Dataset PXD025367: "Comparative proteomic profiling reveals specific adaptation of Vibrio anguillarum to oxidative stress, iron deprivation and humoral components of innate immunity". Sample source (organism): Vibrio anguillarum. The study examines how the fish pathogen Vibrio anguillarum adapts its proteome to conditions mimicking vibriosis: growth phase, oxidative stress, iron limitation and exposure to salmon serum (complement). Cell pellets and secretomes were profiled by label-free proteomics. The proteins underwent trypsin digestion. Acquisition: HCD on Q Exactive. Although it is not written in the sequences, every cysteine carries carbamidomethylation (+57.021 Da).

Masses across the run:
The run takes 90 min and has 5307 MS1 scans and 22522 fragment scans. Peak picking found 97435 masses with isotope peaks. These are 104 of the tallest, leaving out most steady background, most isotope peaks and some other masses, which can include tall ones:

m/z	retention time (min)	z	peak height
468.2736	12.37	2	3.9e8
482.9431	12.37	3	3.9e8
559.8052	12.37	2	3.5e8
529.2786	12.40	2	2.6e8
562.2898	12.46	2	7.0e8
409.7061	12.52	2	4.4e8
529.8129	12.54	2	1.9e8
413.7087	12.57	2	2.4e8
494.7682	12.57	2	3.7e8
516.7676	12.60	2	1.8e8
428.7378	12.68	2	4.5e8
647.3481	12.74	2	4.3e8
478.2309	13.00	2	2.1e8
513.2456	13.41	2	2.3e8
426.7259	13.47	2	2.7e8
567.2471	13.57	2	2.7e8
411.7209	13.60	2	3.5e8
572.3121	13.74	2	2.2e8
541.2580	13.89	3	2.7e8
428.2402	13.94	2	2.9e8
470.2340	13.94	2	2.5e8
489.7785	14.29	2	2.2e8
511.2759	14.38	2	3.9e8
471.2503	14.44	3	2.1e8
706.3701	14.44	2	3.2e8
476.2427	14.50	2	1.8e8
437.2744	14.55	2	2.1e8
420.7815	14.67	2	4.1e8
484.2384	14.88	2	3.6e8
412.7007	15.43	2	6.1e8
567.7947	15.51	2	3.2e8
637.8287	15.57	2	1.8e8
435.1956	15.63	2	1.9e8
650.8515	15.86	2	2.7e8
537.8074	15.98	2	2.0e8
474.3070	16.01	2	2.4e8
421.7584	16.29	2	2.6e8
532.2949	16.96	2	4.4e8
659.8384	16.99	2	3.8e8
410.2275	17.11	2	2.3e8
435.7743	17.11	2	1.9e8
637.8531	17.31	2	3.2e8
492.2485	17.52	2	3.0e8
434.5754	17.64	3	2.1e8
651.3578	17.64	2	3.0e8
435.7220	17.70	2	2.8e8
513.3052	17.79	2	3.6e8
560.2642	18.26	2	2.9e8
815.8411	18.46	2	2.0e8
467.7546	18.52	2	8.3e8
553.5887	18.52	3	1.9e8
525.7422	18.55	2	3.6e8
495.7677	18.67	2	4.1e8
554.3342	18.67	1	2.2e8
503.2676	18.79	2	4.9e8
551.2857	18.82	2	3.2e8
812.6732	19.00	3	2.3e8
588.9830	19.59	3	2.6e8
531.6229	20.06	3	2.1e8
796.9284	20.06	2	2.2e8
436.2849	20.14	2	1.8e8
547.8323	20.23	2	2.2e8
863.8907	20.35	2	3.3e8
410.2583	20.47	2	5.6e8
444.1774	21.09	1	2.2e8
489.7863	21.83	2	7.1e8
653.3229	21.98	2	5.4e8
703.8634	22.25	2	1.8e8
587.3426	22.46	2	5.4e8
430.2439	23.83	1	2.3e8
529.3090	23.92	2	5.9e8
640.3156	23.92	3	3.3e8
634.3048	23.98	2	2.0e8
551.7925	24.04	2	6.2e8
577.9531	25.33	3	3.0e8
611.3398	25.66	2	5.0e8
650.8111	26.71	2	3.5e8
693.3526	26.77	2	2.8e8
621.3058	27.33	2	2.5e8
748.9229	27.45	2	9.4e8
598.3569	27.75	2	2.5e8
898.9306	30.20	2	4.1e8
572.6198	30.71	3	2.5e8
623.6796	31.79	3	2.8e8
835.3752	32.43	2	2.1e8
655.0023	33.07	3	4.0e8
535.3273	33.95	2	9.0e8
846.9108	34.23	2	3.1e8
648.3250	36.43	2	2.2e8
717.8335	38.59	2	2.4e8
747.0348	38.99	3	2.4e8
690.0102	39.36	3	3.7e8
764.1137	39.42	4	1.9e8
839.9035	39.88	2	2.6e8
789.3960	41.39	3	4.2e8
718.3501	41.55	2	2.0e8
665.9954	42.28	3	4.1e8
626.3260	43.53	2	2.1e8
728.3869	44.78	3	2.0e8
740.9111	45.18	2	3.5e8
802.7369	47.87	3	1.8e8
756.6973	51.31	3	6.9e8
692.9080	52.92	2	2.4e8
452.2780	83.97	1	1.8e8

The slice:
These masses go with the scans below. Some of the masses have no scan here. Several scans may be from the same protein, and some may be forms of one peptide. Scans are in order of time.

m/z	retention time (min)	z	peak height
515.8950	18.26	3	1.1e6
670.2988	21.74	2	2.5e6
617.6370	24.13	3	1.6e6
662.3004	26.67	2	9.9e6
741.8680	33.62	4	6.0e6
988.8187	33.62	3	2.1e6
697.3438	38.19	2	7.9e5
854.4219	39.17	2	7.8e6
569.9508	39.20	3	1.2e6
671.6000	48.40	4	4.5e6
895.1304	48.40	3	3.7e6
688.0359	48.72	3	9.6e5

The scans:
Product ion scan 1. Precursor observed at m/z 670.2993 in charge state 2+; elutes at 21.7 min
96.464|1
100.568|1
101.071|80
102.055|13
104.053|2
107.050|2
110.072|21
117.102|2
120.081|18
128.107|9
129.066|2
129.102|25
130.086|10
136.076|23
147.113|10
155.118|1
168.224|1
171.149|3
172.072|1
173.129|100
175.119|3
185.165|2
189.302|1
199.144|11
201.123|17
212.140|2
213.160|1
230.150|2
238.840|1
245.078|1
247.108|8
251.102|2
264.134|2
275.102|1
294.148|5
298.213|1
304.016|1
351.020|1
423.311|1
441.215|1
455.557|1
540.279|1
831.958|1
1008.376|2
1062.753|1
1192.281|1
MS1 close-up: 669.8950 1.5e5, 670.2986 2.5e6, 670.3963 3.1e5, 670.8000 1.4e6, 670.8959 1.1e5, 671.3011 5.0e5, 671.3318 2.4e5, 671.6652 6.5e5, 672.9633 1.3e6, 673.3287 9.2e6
Possible peptides:
1. TVQYEDYFM[+15.9949]K (possible)
What each peak is: 173.13 a2; 101.07 immonium Q; 129.10 y1-H2O; 136.08 immonium Y; 120.08 immonium F; 201.12 b2; 102.06 immonium E; 130.09 y1-NH3; 147.11 y1; 294.15 y2; 230.15 y2-CH4SO; 104.05 immonium M; 441.22 y3; 245.08 int ED; 540.28 y4-CH4SO

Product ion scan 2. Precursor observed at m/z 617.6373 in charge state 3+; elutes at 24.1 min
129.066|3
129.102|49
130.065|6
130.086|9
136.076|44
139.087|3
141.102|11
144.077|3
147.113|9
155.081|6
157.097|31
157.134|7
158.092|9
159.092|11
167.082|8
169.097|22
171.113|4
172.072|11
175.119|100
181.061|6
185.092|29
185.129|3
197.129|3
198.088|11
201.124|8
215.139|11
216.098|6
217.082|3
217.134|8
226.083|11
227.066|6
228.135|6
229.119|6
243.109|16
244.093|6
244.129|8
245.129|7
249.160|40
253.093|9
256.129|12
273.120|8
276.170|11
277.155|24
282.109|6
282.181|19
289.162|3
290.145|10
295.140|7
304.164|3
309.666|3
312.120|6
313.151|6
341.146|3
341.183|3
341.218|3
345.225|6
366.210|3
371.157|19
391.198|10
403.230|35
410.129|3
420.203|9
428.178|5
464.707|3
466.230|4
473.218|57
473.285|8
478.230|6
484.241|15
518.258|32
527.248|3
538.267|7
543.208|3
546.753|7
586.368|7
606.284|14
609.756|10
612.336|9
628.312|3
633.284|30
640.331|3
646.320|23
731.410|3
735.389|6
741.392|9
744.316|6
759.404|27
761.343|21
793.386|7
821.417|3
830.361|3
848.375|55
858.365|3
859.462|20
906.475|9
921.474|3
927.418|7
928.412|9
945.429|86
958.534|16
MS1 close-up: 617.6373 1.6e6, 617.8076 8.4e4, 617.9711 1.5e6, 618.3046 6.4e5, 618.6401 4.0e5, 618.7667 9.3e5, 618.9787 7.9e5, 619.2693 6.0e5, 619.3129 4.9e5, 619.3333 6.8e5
Possible peptides:
1. FKDSPALFPSQDDLDR (confident)
What each peak is: 175.12 y1; 945.43 y8; 473.22 y8^2; 848.38 y7; 403.23 y3; 518.26 y4; 157.10 int SP-CO; 633.28 y5; 185.09 int SP; 759.40 b7; 646.32 b6; 169.10 int PA; 761.34 y6; 371.16 int DSPA; 282.18 int PAL; 256.13 int SPA; 198.09 int SQ-H2O; 141.10 int PA-CO; 276.17 b2; 290.15 y2; 391.20 b3; 906.48 b8; 158.09 y1-NH3; 741.39 b7-H2O; 244.13 int KD; 167.08 int SP-H2O; 273.12 y2-NH3; 201.12 int DL-CO; 217.13 int FP-CO; 295.14 int PSQ-H2O; 245.13 int FP; 927.42 y8-H2O; 157.13 int AL-CO; 546.75 y9^2; 313.15 int PSQ; 478.23 b4; 744.32 y6-NH3; 229.12 int DL; 216.10 int SQ; 244.09 int QD; 428.18 int PSQD; 543.21 int PSQDD; 185.13 int AL; 731.41 a7; 464.71 y8-NH3^2; 628.31 b6-H2O; 830.36 y7-H2O

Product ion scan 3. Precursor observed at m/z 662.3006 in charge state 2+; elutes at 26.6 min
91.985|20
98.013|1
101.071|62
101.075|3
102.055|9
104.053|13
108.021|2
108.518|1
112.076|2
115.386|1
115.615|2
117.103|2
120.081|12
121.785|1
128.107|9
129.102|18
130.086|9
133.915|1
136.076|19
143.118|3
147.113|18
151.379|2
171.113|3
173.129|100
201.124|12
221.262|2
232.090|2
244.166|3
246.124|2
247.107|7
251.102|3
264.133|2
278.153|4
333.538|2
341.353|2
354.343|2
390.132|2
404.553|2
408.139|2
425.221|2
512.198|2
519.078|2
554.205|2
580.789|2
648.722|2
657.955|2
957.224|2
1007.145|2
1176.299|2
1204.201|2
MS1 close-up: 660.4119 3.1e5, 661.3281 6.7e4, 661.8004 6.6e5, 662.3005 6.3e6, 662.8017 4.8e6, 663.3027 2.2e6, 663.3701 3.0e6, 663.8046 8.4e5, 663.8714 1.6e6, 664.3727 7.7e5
Possible peptides:
1. TVQYEDYFMK (possible)
What each peak is: 173.13 a2; 101.07 immonium Q; 136.08 immonium Y; 129.10 y1-H2O; 147.11 y1; 104.05 immonium M; 120.08 immonium F; 201.12 b2; 130.09 y1-NH3; 102.06 immonium E; 278.15 y2; 408.14 int YED; 425.22 y3; 390.13 int YED-H2O

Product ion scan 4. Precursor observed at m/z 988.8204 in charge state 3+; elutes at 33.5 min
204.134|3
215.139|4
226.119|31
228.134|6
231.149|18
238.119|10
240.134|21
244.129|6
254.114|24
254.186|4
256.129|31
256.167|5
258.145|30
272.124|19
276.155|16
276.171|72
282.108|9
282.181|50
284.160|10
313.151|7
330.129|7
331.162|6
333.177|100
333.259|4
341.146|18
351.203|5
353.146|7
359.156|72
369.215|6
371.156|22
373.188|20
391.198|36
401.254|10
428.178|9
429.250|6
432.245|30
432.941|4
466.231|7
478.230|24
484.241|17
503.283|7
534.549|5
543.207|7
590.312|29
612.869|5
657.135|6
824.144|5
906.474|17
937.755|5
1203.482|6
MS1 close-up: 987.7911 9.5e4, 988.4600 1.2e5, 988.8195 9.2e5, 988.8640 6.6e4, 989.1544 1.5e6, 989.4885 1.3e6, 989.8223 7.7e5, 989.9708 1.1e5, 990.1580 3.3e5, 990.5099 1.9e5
Against scan 2, the neutral mass is about 1113.55 Da heavier. Shared peaks include scan 2's b2, b3, b4 and b8.
Possible peptides:
1. FKDSPALFPSQDDLDRVEWQSAVGEK (probable)
What each peak is: 333.18 y3; 276.17 b2; 282.18 int PAL; 391.20 b3; 256.13 int SPA; 432.25 y4; 258.15 y2-H2O; 590.31 y6; 478.23 b4; 371.16 int DSPA; 373.19 b3-H2O; 906.47 b8; 276.16 y2; 238.12 int SPA-H2O; 428.18 int PSQD; 543.21 int PSQDD; 313.15 int PSQ; 503.28 y5; 369.22 int SPAL; 429.25 int PALF; 244.13 int KD; 228.13 int AVG; 331.16 int KDS

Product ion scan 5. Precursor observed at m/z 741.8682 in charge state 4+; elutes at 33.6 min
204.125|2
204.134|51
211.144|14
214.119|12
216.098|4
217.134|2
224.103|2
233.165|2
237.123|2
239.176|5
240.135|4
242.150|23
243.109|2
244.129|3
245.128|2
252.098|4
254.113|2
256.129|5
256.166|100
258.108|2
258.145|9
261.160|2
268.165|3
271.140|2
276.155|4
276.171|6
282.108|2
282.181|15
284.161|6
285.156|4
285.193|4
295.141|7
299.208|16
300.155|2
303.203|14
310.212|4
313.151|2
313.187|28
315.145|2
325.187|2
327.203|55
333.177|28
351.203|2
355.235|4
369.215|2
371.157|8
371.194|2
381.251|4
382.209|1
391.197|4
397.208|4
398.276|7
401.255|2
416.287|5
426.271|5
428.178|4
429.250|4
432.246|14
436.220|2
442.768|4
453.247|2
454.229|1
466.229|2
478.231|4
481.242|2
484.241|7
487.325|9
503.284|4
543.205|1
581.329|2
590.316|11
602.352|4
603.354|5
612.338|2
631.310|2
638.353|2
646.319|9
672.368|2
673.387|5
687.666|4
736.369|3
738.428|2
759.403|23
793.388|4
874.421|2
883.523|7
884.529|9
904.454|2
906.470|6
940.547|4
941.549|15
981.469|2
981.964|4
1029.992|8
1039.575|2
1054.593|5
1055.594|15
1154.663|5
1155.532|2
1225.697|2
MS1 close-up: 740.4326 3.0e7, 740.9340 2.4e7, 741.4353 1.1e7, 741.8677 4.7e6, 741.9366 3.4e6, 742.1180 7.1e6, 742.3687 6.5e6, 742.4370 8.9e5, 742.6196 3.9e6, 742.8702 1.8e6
Same neutral mass as scan 4, at another charge and at about the same time. The peaks in common include that scan's b3, b4, b8, y2, y3, y4, y5 and y6.
Possible peptides:
1. FKDSPALFPSQDDLDRVEWQSAVGEK (confident)
What each peak is: 333.18 y3; 759.40 b7; 432.25 y4; 590.32 y6; 646.32 b6; 258.15 y2-H2O; 1029.99 y18^2; 906.47 b8; 276.17 b2; 391.20 b3; 503.28 y5; 478.23 b4; 687.67 b18^3; 276.16 y2; 981.96 y17^2 isotope; 904.45 y8; 981.47 y17^2
Apparently also in the isolation window: AIAAVNGPIADALVGK, charge 2, m/z 740.43; its peaks: 204.13 y2; 256.17 b3; 303.20 y3; 327.20 b4; 416.29 y4; 426.27 b5; 487.33 y5; 602.35 y6; 673.39 y7; 883.52 y9; 940.55 y10; 1054.59 y11

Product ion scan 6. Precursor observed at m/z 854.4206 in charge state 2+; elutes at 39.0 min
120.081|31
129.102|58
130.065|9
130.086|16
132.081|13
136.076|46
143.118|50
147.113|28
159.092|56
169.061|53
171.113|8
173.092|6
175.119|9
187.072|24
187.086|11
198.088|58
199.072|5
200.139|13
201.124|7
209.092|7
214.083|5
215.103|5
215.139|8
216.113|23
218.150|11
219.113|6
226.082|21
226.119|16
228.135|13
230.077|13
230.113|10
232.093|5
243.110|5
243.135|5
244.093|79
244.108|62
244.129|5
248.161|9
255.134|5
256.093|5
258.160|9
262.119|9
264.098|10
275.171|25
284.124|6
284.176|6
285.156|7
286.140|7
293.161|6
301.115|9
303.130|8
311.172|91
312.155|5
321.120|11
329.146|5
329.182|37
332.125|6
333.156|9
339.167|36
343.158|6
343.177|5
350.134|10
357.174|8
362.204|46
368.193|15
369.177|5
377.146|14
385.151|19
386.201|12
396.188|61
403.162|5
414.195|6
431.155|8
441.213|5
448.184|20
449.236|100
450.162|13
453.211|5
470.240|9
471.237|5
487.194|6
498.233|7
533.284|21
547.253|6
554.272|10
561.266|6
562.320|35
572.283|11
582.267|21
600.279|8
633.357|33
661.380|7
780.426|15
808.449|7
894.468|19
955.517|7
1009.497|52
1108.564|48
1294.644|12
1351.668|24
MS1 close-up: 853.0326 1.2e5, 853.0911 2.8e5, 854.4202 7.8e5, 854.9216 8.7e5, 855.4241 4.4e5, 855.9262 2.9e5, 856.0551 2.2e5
Possible peptides:
1. EGGIGWVDNFAISSGAK (confident)
What each peak is: 449.24 y5; 244.09 b3; 244.11 int GW; 396.19 b5-H2O; 129.10 y1-H2O; 159.09 immonium W; 169.06 b2-H2O; 1009.50 y10; 143.12 int GI-CO; 1108.56 y11; 362.20 y4; 329.18 a4; 339.17 b4-H2O; 562.32 y6; 633.36 y7; 120.08 immonium F; 147.11 y1; 275.17 y3; 187.07 b2; 1351.67 y13; 216.11 int GW-CO; 226.08 b3-H2O; 582.27 b6-H2O; 448.18 int DNFA; 894.47 y9; 130.09 y1-NH3; 780.43 y8; 377.15 int DNF; 228.14 int GGI; 230.08 int DN; 200.14 y2-H2O; 386.20 a5; 1294.64 y12; 572.28 a6; 218.15 y2; 262.12 int NF; 333.16 int NFA; 171.11 int GI; 600.28 b6; 303.13 int SSGA; 357.17 b4; 285.16 int GGIG; 201.12 y2-NH3; 414.20 b5; 219.11 int FA; 329.15 int VDN; 215.10 int VD; 232.09 int SSG; 214.08 int SSG-H2O; 343.18 int GWV

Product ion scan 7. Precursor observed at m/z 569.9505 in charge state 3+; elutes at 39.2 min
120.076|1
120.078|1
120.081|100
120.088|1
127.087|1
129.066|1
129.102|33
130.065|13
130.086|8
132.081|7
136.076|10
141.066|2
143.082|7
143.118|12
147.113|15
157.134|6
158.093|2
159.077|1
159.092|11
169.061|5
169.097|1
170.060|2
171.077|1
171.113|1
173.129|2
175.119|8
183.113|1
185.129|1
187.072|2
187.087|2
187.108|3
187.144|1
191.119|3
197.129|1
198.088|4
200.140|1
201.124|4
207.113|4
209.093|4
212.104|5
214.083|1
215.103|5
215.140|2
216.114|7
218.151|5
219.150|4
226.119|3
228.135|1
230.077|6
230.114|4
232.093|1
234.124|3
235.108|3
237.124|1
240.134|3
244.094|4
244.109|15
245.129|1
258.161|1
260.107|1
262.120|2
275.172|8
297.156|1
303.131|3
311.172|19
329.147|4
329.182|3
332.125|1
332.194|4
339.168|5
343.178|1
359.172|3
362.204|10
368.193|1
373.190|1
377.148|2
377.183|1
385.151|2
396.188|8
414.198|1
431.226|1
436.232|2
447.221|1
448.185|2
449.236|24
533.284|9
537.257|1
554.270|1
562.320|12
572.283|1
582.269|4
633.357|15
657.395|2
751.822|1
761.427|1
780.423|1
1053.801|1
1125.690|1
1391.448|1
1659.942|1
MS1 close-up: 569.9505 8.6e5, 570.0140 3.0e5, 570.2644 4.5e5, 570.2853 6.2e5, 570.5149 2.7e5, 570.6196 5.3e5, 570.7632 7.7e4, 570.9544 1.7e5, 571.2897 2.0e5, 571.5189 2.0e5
Same neutral mass as scan 6, in a different charge state and at about the same time. Recurring here: that scan's y1, y2, y3, y4, y5, y6, y7 and y8.
Possible peptides:
1. EGGIGWVDNFAISSGAK (confident)
What each peak is: 120.08 immonium F; 129.10 y1-H2O; 449.24 y5; 633.36 y7; 147.11 y1; 244.11 int GW; 143.12 int GI-CO; 562.32 y6; 159.09 immonium W; 362.20 y4; 396.19 b5-H2O; 130.09 y1-NH3; 275.17 y3; 216.11 y5-H2O^2; 230.08 int DN; 157.13 int AI-CO; 169.06 b2-H2O; 218.15 y2; 339.17 b4-H2O; 215.10 int VD; 244.09 b3; 582.27 b6-H2O; 201.12 y2-NH3; 329.15 int VDN; 303.13 int SSGA; 234.12 int NF-CO; 187.11 int VD-CO; 448.19 int DNFA; 187.07 b2; 262.12 int NF; 377.15 int DNF; 200.14 y2-H2O; 343.18 int GWV; 232.09 int SSG; 129.07 int GA; 431.23 y5-H2O; 228.14 int GGI; 780.42 y8; 159.08 a2; 414.20 b5; 214.08 int SSG-H2O; 185.13 int AI; 171.11 int GI

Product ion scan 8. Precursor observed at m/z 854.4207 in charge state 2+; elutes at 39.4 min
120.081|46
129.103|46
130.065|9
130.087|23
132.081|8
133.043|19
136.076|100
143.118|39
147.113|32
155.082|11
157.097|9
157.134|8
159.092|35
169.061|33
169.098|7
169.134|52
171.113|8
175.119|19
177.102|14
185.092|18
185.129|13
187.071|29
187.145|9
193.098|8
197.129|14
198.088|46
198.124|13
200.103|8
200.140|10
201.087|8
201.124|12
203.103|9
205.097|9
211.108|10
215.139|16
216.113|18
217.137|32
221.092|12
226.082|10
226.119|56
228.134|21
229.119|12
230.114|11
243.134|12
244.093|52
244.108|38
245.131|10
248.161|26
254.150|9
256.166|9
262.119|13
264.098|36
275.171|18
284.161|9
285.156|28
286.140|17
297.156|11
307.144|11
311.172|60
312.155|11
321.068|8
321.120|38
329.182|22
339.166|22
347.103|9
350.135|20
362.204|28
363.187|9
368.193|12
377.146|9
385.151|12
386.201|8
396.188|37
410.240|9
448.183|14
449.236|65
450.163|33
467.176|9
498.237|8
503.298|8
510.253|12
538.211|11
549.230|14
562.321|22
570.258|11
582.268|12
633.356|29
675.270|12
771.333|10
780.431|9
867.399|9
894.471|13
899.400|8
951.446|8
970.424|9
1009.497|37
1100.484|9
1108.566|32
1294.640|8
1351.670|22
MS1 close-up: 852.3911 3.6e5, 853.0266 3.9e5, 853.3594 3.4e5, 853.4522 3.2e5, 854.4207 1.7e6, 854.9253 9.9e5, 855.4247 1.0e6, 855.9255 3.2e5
Same precursor as scan 6 and at about the same time. Shared peaks include scan 6's y6, y7, y8, y9, y10, y11, y12 and y13.
Possible peptides:
1. EGGIGWVDNFAISSGAK (confident)
What each peak is: 449.24 y5; 244.09 b3; 129.10 y1-H2O; 120.08 immonium F; 396.19 b5-H2O; 1009.50 y10; 159.09 immonium W; 169.06 b2-H2O; 1108.57 y11; 147.11 y1; 633.36 y7; 187.07 b2; 285.16 int GGIG; 362.20 y4; 130.09 y1-NH3; 1351.67 y13; 562.32 y6; 339.17 b4-H2O; 228.13 int GGI; 275.17 y3; 448.18 int DNFA; 894.47 y9; 582.27 b6-H2O; 201.12 y2-NH3; 226.08 b3-H2O; 200.14 y2-H2O; 780.43 y8; 377.15 int DNF; 1294.64 y12

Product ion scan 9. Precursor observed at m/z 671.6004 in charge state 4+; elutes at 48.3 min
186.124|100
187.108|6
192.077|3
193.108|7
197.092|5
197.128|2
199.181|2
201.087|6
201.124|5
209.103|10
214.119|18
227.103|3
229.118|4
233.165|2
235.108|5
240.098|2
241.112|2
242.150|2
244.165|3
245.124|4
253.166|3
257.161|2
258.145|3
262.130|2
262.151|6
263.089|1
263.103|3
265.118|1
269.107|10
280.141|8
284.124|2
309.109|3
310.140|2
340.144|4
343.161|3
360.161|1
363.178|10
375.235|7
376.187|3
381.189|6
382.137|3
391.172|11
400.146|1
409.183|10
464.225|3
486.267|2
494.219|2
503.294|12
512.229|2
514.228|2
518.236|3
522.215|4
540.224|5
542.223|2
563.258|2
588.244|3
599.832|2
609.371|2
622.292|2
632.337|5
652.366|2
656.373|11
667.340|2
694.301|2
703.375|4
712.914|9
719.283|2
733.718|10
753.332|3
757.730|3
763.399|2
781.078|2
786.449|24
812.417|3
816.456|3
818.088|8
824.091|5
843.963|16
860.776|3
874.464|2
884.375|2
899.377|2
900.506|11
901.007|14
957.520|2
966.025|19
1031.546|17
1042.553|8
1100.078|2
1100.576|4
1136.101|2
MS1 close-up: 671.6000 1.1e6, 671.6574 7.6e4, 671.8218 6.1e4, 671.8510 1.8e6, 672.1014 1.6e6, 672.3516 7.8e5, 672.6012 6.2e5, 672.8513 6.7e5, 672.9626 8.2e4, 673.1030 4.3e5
Possible peptides:
1. NVEAAHMMIDFLLRPEIAEQISR (confident)
What each peak is: 186.12 a2; 786.45 y13^2; 966.03 y16^2; 214.12 b2; 1031.55 y17^2; 843.96 y14^2; 901.01 y15^2 isotope; 503.29 y4; 900.51 y15^2; 656.37 y11^2; 269.11 int HM; 209.10 int AH; 733.72 y18^3; 409.18 int EAAH; 712.91 y12^2; 1042.55 y9; 280.14 int AAH; 375.24 y3; 201.09 int EA; 262.15 y2; 824.09 y21^3; 235.11 int DF-CO; 632.34 y5; 197.09 b2-NH3; 201.12 int IS; 340.14 int AHM; 245.12 y2-NH3; 703.38 y6; 229.12 int VE; 1100.58 y18^2 isotope; 263.10 int DF; 343.16 b3; 753.33 b7; 376.19 int IDF; 812.42 b14-H2O^2; 816.46 y7; 227.10 int PE; 599.83 y10^2; 622.29 b6; 1100.08 y18^2; 242.15 int QI; 884.38 b8; 486.27 y4-NH3; 781.08 y20^3; 241.11 int HM-CO; 667.34 precursor-NH3^4; 957.52 y16-NH3^2; 263.09 int MM; 360.16 int MID; 400.15 int HMM

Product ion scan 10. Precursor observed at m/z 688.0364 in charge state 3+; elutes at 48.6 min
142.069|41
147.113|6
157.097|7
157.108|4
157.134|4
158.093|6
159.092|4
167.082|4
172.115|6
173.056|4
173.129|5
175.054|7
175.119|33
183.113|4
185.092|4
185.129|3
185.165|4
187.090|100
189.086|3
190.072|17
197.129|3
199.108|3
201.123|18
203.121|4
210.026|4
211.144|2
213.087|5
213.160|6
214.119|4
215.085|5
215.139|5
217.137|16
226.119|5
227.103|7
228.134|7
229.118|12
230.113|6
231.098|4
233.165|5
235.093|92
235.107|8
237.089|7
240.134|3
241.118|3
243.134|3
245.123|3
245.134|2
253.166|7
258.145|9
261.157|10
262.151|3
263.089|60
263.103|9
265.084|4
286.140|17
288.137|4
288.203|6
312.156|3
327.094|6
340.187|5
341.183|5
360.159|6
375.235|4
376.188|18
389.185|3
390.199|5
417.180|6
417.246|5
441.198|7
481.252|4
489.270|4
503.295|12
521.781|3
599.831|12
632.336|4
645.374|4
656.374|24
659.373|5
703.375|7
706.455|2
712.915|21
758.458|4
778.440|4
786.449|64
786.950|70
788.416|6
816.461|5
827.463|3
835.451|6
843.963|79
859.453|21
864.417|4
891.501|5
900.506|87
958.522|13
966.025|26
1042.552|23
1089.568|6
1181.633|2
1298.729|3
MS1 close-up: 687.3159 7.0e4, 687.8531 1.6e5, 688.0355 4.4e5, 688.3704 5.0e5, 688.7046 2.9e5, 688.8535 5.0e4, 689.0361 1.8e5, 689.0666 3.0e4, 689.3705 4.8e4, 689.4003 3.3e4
Relative to scan 9, the neutral mass is about 621.29 Da lighter. Shared peaks include scan 9's y9, y10^2, y11^2, y12^2, y13^2, y14^2, y15^2 and y16^2. Moved by the same mass: scan 9's b8 to 263.09 (b2 here).
Possible peptides:
1. MMIDFLLRPEIAEQISR (confident)
What each peak is: 235.09 a2; 900.51 y15^2; 843.96 y14^2; 786.95 y13^2 isotope; 786.45 y13^2; 263.09 b2; 175.12 y1; 966.03 y16^2; 656.37 y11^2; 1042.55 y9; 712.92 y12^2; 201.12 int IS; 376.19 int IDF; 217.14 int MI-CO; 229.12 int ID; 599.83 y10^2; 503.30 y4; 263.10 int DF; 235.11 int DF-CO; 227.10 int PE; 703.38 y6; 360.16 int MID; 158.09 y1-NH3; 835.45 y14-NH3^2; 816.46 y7; 340.19 int PEI; 891.50 y15-H2O^2; 215.14 int EI-CO; 173.13 int IS-CO; 375.24 y3; 183.11 int IS-H2O; 489.27 int IDFL; 157.11 y1-H2O; 632.34 y5; 157.13 int IA-CO; 262.15 y2; 243.13 int EI; 199.11 int PE-CO; 521.78 y9^2; 185.13 int IA; 245.12 y2-NH3; 245.13 int MI; 1181.63 y10-NH3

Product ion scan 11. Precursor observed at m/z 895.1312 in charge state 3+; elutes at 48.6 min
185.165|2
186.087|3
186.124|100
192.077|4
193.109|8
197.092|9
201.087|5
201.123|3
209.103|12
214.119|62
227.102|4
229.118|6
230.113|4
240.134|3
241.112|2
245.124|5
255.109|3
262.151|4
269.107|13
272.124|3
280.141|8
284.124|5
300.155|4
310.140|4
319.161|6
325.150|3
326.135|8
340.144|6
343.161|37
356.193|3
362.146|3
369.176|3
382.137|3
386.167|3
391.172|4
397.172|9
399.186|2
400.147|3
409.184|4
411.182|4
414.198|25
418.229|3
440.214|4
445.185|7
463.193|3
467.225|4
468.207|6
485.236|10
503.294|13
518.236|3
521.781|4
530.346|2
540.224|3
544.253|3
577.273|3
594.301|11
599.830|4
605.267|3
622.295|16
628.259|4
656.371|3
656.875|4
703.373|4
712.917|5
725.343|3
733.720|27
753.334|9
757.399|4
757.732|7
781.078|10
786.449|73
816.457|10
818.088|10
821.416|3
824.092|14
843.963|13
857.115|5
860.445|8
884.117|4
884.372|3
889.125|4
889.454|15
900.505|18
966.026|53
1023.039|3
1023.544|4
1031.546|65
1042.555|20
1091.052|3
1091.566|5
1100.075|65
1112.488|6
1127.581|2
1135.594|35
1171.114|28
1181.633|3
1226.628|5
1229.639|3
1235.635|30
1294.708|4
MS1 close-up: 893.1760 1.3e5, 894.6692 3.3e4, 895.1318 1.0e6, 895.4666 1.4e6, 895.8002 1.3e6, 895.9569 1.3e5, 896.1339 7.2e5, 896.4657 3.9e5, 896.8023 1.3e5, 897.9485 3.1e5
Same neutral mass as scan 9, in a different charge state and at about the same time. Shared peaks include scan 9's y13^2, y14^2, y15^2, y16^2, y17^2, y18^2, y20^3 and y21^3.
Possible peptides:
1. NVEAAHMMIDFLLRPEIAEQISR (confident)
What each peak is: 186.12 a2; 786.45 y13^2; 1031.55 y17^2; 1100.08 y18^2; 214.12 b2; 966.03 y16^2; 343.16 b3; 1135.59 y19^2; 1235.64 y21^2; 1171.11 y20^2; 414.20 b4; 1042.56 y9; 900.51 y15^2; 622.30 b6; 889.45 precursor-NH3^3; 824.09 y21^3; 843.96 y14^2; 503.29 y4; 269.11 int HM; 209.10 int AH; 594.30 a6; 781.08 y20^3; 816.46 y7; 485.24 b5; 197.09 b2-NH3; 753.33 b7; 397.17 b4-NH3; 280.14 int AAH; 326.14 b3-NH3; 468.21 b5-NH3; 340.14 int AHM; 229.12 int VE; 1112.49 b10; 1226.63 y21-H2O^2; 857.12 y22^3; 201.09 int EA; 1091.57 y18-NH3^2; 712.92 y12^2; 245.12 y2-NH3; 1023.54 y17-NH3^2 isotope; 409.18 int EAAH; 521.78 y9^2; 300.16 int VEA; 262.15 y2; 703.37 y6; 411.18 int AAHM; 1294.71 y11-NH3; 227.10 int PE; 599.83 y10^2; 889.13 precursor-H2O^3; 467.23 b5-H2O; 884.37 b8; 201.12 int IS; 1091.05 b19^2; 605.27 b6-NH3; 325.15 b3-H2O; 1023.04 y17-NH3^2; 400.15 int HMM; 821.42 b14^2; 1181.63 y10-NH3; 656.37 y11^2; 272.12 int EAA; 725.34 a7; 530.35 int FLLR; 241.11 int HM-CO

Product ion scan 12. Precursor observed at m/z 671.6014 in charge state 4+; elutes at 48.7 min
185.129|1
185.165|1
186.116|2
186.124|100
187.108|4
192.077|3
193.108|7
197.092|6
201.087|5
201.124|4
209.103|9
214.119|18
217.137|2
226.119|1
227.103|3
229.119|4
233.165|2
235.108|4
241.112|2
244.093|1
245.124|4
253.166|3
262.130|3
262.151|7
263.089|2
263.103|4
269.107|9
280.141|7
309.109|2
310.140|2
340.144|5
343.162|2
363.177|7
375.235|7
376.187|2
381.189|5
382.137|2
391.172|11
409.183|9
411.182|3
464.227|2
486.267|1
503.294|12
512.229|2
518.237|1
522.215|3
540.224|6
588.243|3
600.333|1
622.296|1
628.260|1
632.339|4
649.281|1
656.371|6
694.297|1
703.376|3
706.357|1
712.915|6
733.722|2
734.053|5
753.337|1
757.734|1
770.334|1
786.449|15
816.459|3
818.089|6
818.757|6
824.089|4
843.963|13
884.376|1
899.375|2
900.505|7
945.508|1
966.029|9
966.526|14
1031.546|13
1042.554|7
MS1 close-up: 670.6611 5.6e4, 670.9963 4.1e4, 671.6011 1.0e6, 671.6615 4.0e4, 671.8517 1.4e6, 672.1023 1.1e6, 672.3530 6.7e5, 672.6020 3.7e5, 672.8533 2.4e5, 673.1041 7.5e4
Same precursor as scan 9 and at about the same time. Shared peaks include that scan's y12^2, y13^2, y14^2, y15^2, y16^2, y17^2, y18^3 and y21^3.
Possible peptides:
1. NVEAAHMMIDFLLRPEIAEQISR (confident)
What each peak is: 186.12 a2; 214.12 b2; 786.45 y13^2; 966.53 y16^2 isotope; 843.96 y14^2; 1031.55 y17^2; 503.29 y4; 966.03 y16^2; 209.10 int AH; 269.11 int HM; 409.18 int EAAH; 262.15 y2; 280.14 int AAH; 1042.55 y9; 900.51 y15^2; 375.24 y3; 712.92 y12^2; 656.37 y11^2; 197.09 b2-NH3; 340.14 int AHM; 734.05 y18^3 isotope; 201.09 int EA; 632.34 y5; 235.11 int DF-CO; 245.12 y2-NH3; 824.09 y21^3; 229.12 int VE; 263.10 int DF; 201.12 int IS; 703.38 y6; 816.46 y7; 227.10 int PE; 411.18 int AAHM; 376.19 int IDF; 733.72 y18^3; 343.16 b3; 263.09 int MM; 241.11 int HM-CO; 622.30 b6; 486.27 y4-NH3; 753.34 b7; 884.38 b8; 945.51 y8; 185.13 int IA

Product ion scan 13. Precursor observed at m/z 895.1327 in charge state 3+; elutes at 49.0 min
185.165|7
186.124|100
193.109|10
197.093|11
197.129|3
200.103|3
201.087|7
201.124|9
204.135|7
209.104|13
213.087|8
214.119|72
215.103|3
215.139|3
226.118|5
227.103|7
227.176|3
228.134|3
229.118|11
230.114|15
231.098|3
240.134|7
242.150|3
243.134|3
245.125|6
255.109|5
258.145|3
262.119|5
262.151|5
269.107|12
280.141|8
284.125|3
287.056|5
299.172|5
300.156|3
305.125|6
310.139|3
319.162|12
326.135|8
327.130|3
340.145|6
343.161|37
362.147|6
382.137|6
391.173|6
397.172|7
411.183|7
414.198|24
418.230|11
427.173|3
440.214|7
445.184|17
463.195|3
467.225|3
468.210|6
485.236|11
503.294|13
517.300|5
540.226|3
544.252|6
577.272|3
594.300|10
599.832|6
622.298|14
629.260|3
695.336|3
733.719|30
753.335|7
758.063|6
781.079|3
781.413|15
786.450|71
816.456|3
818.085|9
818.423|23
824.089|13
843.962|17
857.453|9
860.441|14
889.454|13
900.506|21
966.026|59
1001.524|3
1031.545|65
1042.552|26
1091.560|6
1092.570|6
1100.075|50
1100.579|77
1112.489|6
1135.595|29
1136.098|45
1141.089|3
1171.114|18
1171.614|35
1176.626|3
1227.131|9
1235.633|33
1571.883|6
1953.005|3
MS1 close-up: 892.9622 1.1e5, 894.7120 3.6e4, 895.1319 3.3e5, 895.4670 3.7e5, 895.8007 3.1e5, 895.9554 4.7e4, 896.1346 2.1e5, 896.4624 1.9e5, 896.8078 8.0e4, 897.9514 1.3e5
Same neutral mass as scan 12, at another charge and at about the same time. Recurring here: that scan's y7, y9, y13^2, y14^2, y15^2, y16^2, y17^2 and y21^3.
Possible peptides:
1. NVEAAHMMIDFLLRPEIAEQISR (confident)
What each peak is: 186.12 a2; 1100.58 y18^2 isotope; 214.12 b2; 786.45 y13^2; 1031.55 y17^2; 966.03 y16^2; 1100.08 y18^2; 1136.10 y19^2 isotope; 343.16 b3; 1171.61 y20^2 isotope; 1235.63 y21^2; 1135.60 y19^2; 1042.55 y9; 414.20 b4; 900.51 y15^2; 1171.11 y20^2; 843.96 y14^2; 622.30 b6; 824.09 y21^3; 889.45 precursor-NH3^3; 503.29 y4; 209.10 int AH; 269.11 int HM; 229.12 int VE; 485.24 b5; 197.09 b2-NH3; 594.30 a6; 201.12 int IS; 1227.13 y21-NH3^2; 280.14 int AAH; 326.14 b3-NH3; 397.17 b4-NH3; 201.09 int EA; 753.34 b7; 227.10 int PE; 411.18 int AAHM; 245.13 y2-NH3; 599.83 y10^2; 1571.88 y13; 1091.56 y18-NH3^2; 340.15 int AHM; 1112.49 b10; 468.21 b5-NH3; 262.15 y2; 781.08 y20^3; 300.16 int VEA; 215.14 int EI-CO; 816.46 y7; 227.18 int LL; 242.15 int QI; 467.23 b5-H2O; 243.13 int EI

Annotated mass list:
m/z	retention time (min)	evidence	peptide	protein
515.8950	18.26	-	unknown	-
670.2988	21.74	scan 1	TVQYEDYFM[+15.9949]K (only a guess)	Putrescine-binding periplasmic protein (A0ABD4QV85), if the peptide is right
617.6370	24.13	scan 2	FKDSPALFPSQDDLDR	Putrescine-binding periplasmic protein (A0ABD4QV85)
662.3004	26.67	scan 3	TVQYEDYFMK (only a guess)	Putrescine-binding periplasmic protein (A0ABD4QV85), if the peptide is right
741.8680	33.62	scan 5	FKDSPALFPSQDDLDRVEWQSAVGEK	Putrescine-binding periplasmic protein (A0ABD4QV85)
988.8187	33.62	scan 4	FKDSPALFPSQDDLDRVEWQSAVGEK	Putrescine-binding periplasmic protein (A0ABD4QV85)
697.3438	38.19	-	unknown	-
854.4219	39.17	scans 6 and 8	EGGIGWVDNFAISSGAK	Putrescine-binding periplasmic protein (A0ABD4QV85)
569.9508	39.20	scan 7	EGGIGWVDNFAISSGAK	Putrescine-binding periplasmic protein (A0ABD4QV85)
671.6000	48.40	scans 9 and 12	NVEAAHMMIDFLLRPEIAEQISR	Putrescine-binding periplasmic protein (A0ABD4QV85)
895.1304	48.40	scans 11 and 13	NVEAAHMMIDFLLRPEIAEQISR	Putrescine-binding periplasmic protein (A0ABD4QV85)
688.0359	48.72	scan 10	MMIDFLLRPEIAEQISR	Putrescine-binding periplasmic protein (A0ABD4QV85)

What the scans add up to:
- Scans 2, 4, 5, 6, 7, 8, 9, 10, 11, 12 and 13: 5 peptides of Putrescine-binding periplasmic protein (PL14_08825, A0ABD4QV85). These scans cover residues 250-289 and 304-329 of its 344 residues. Scans 1 and 3 may belong here too.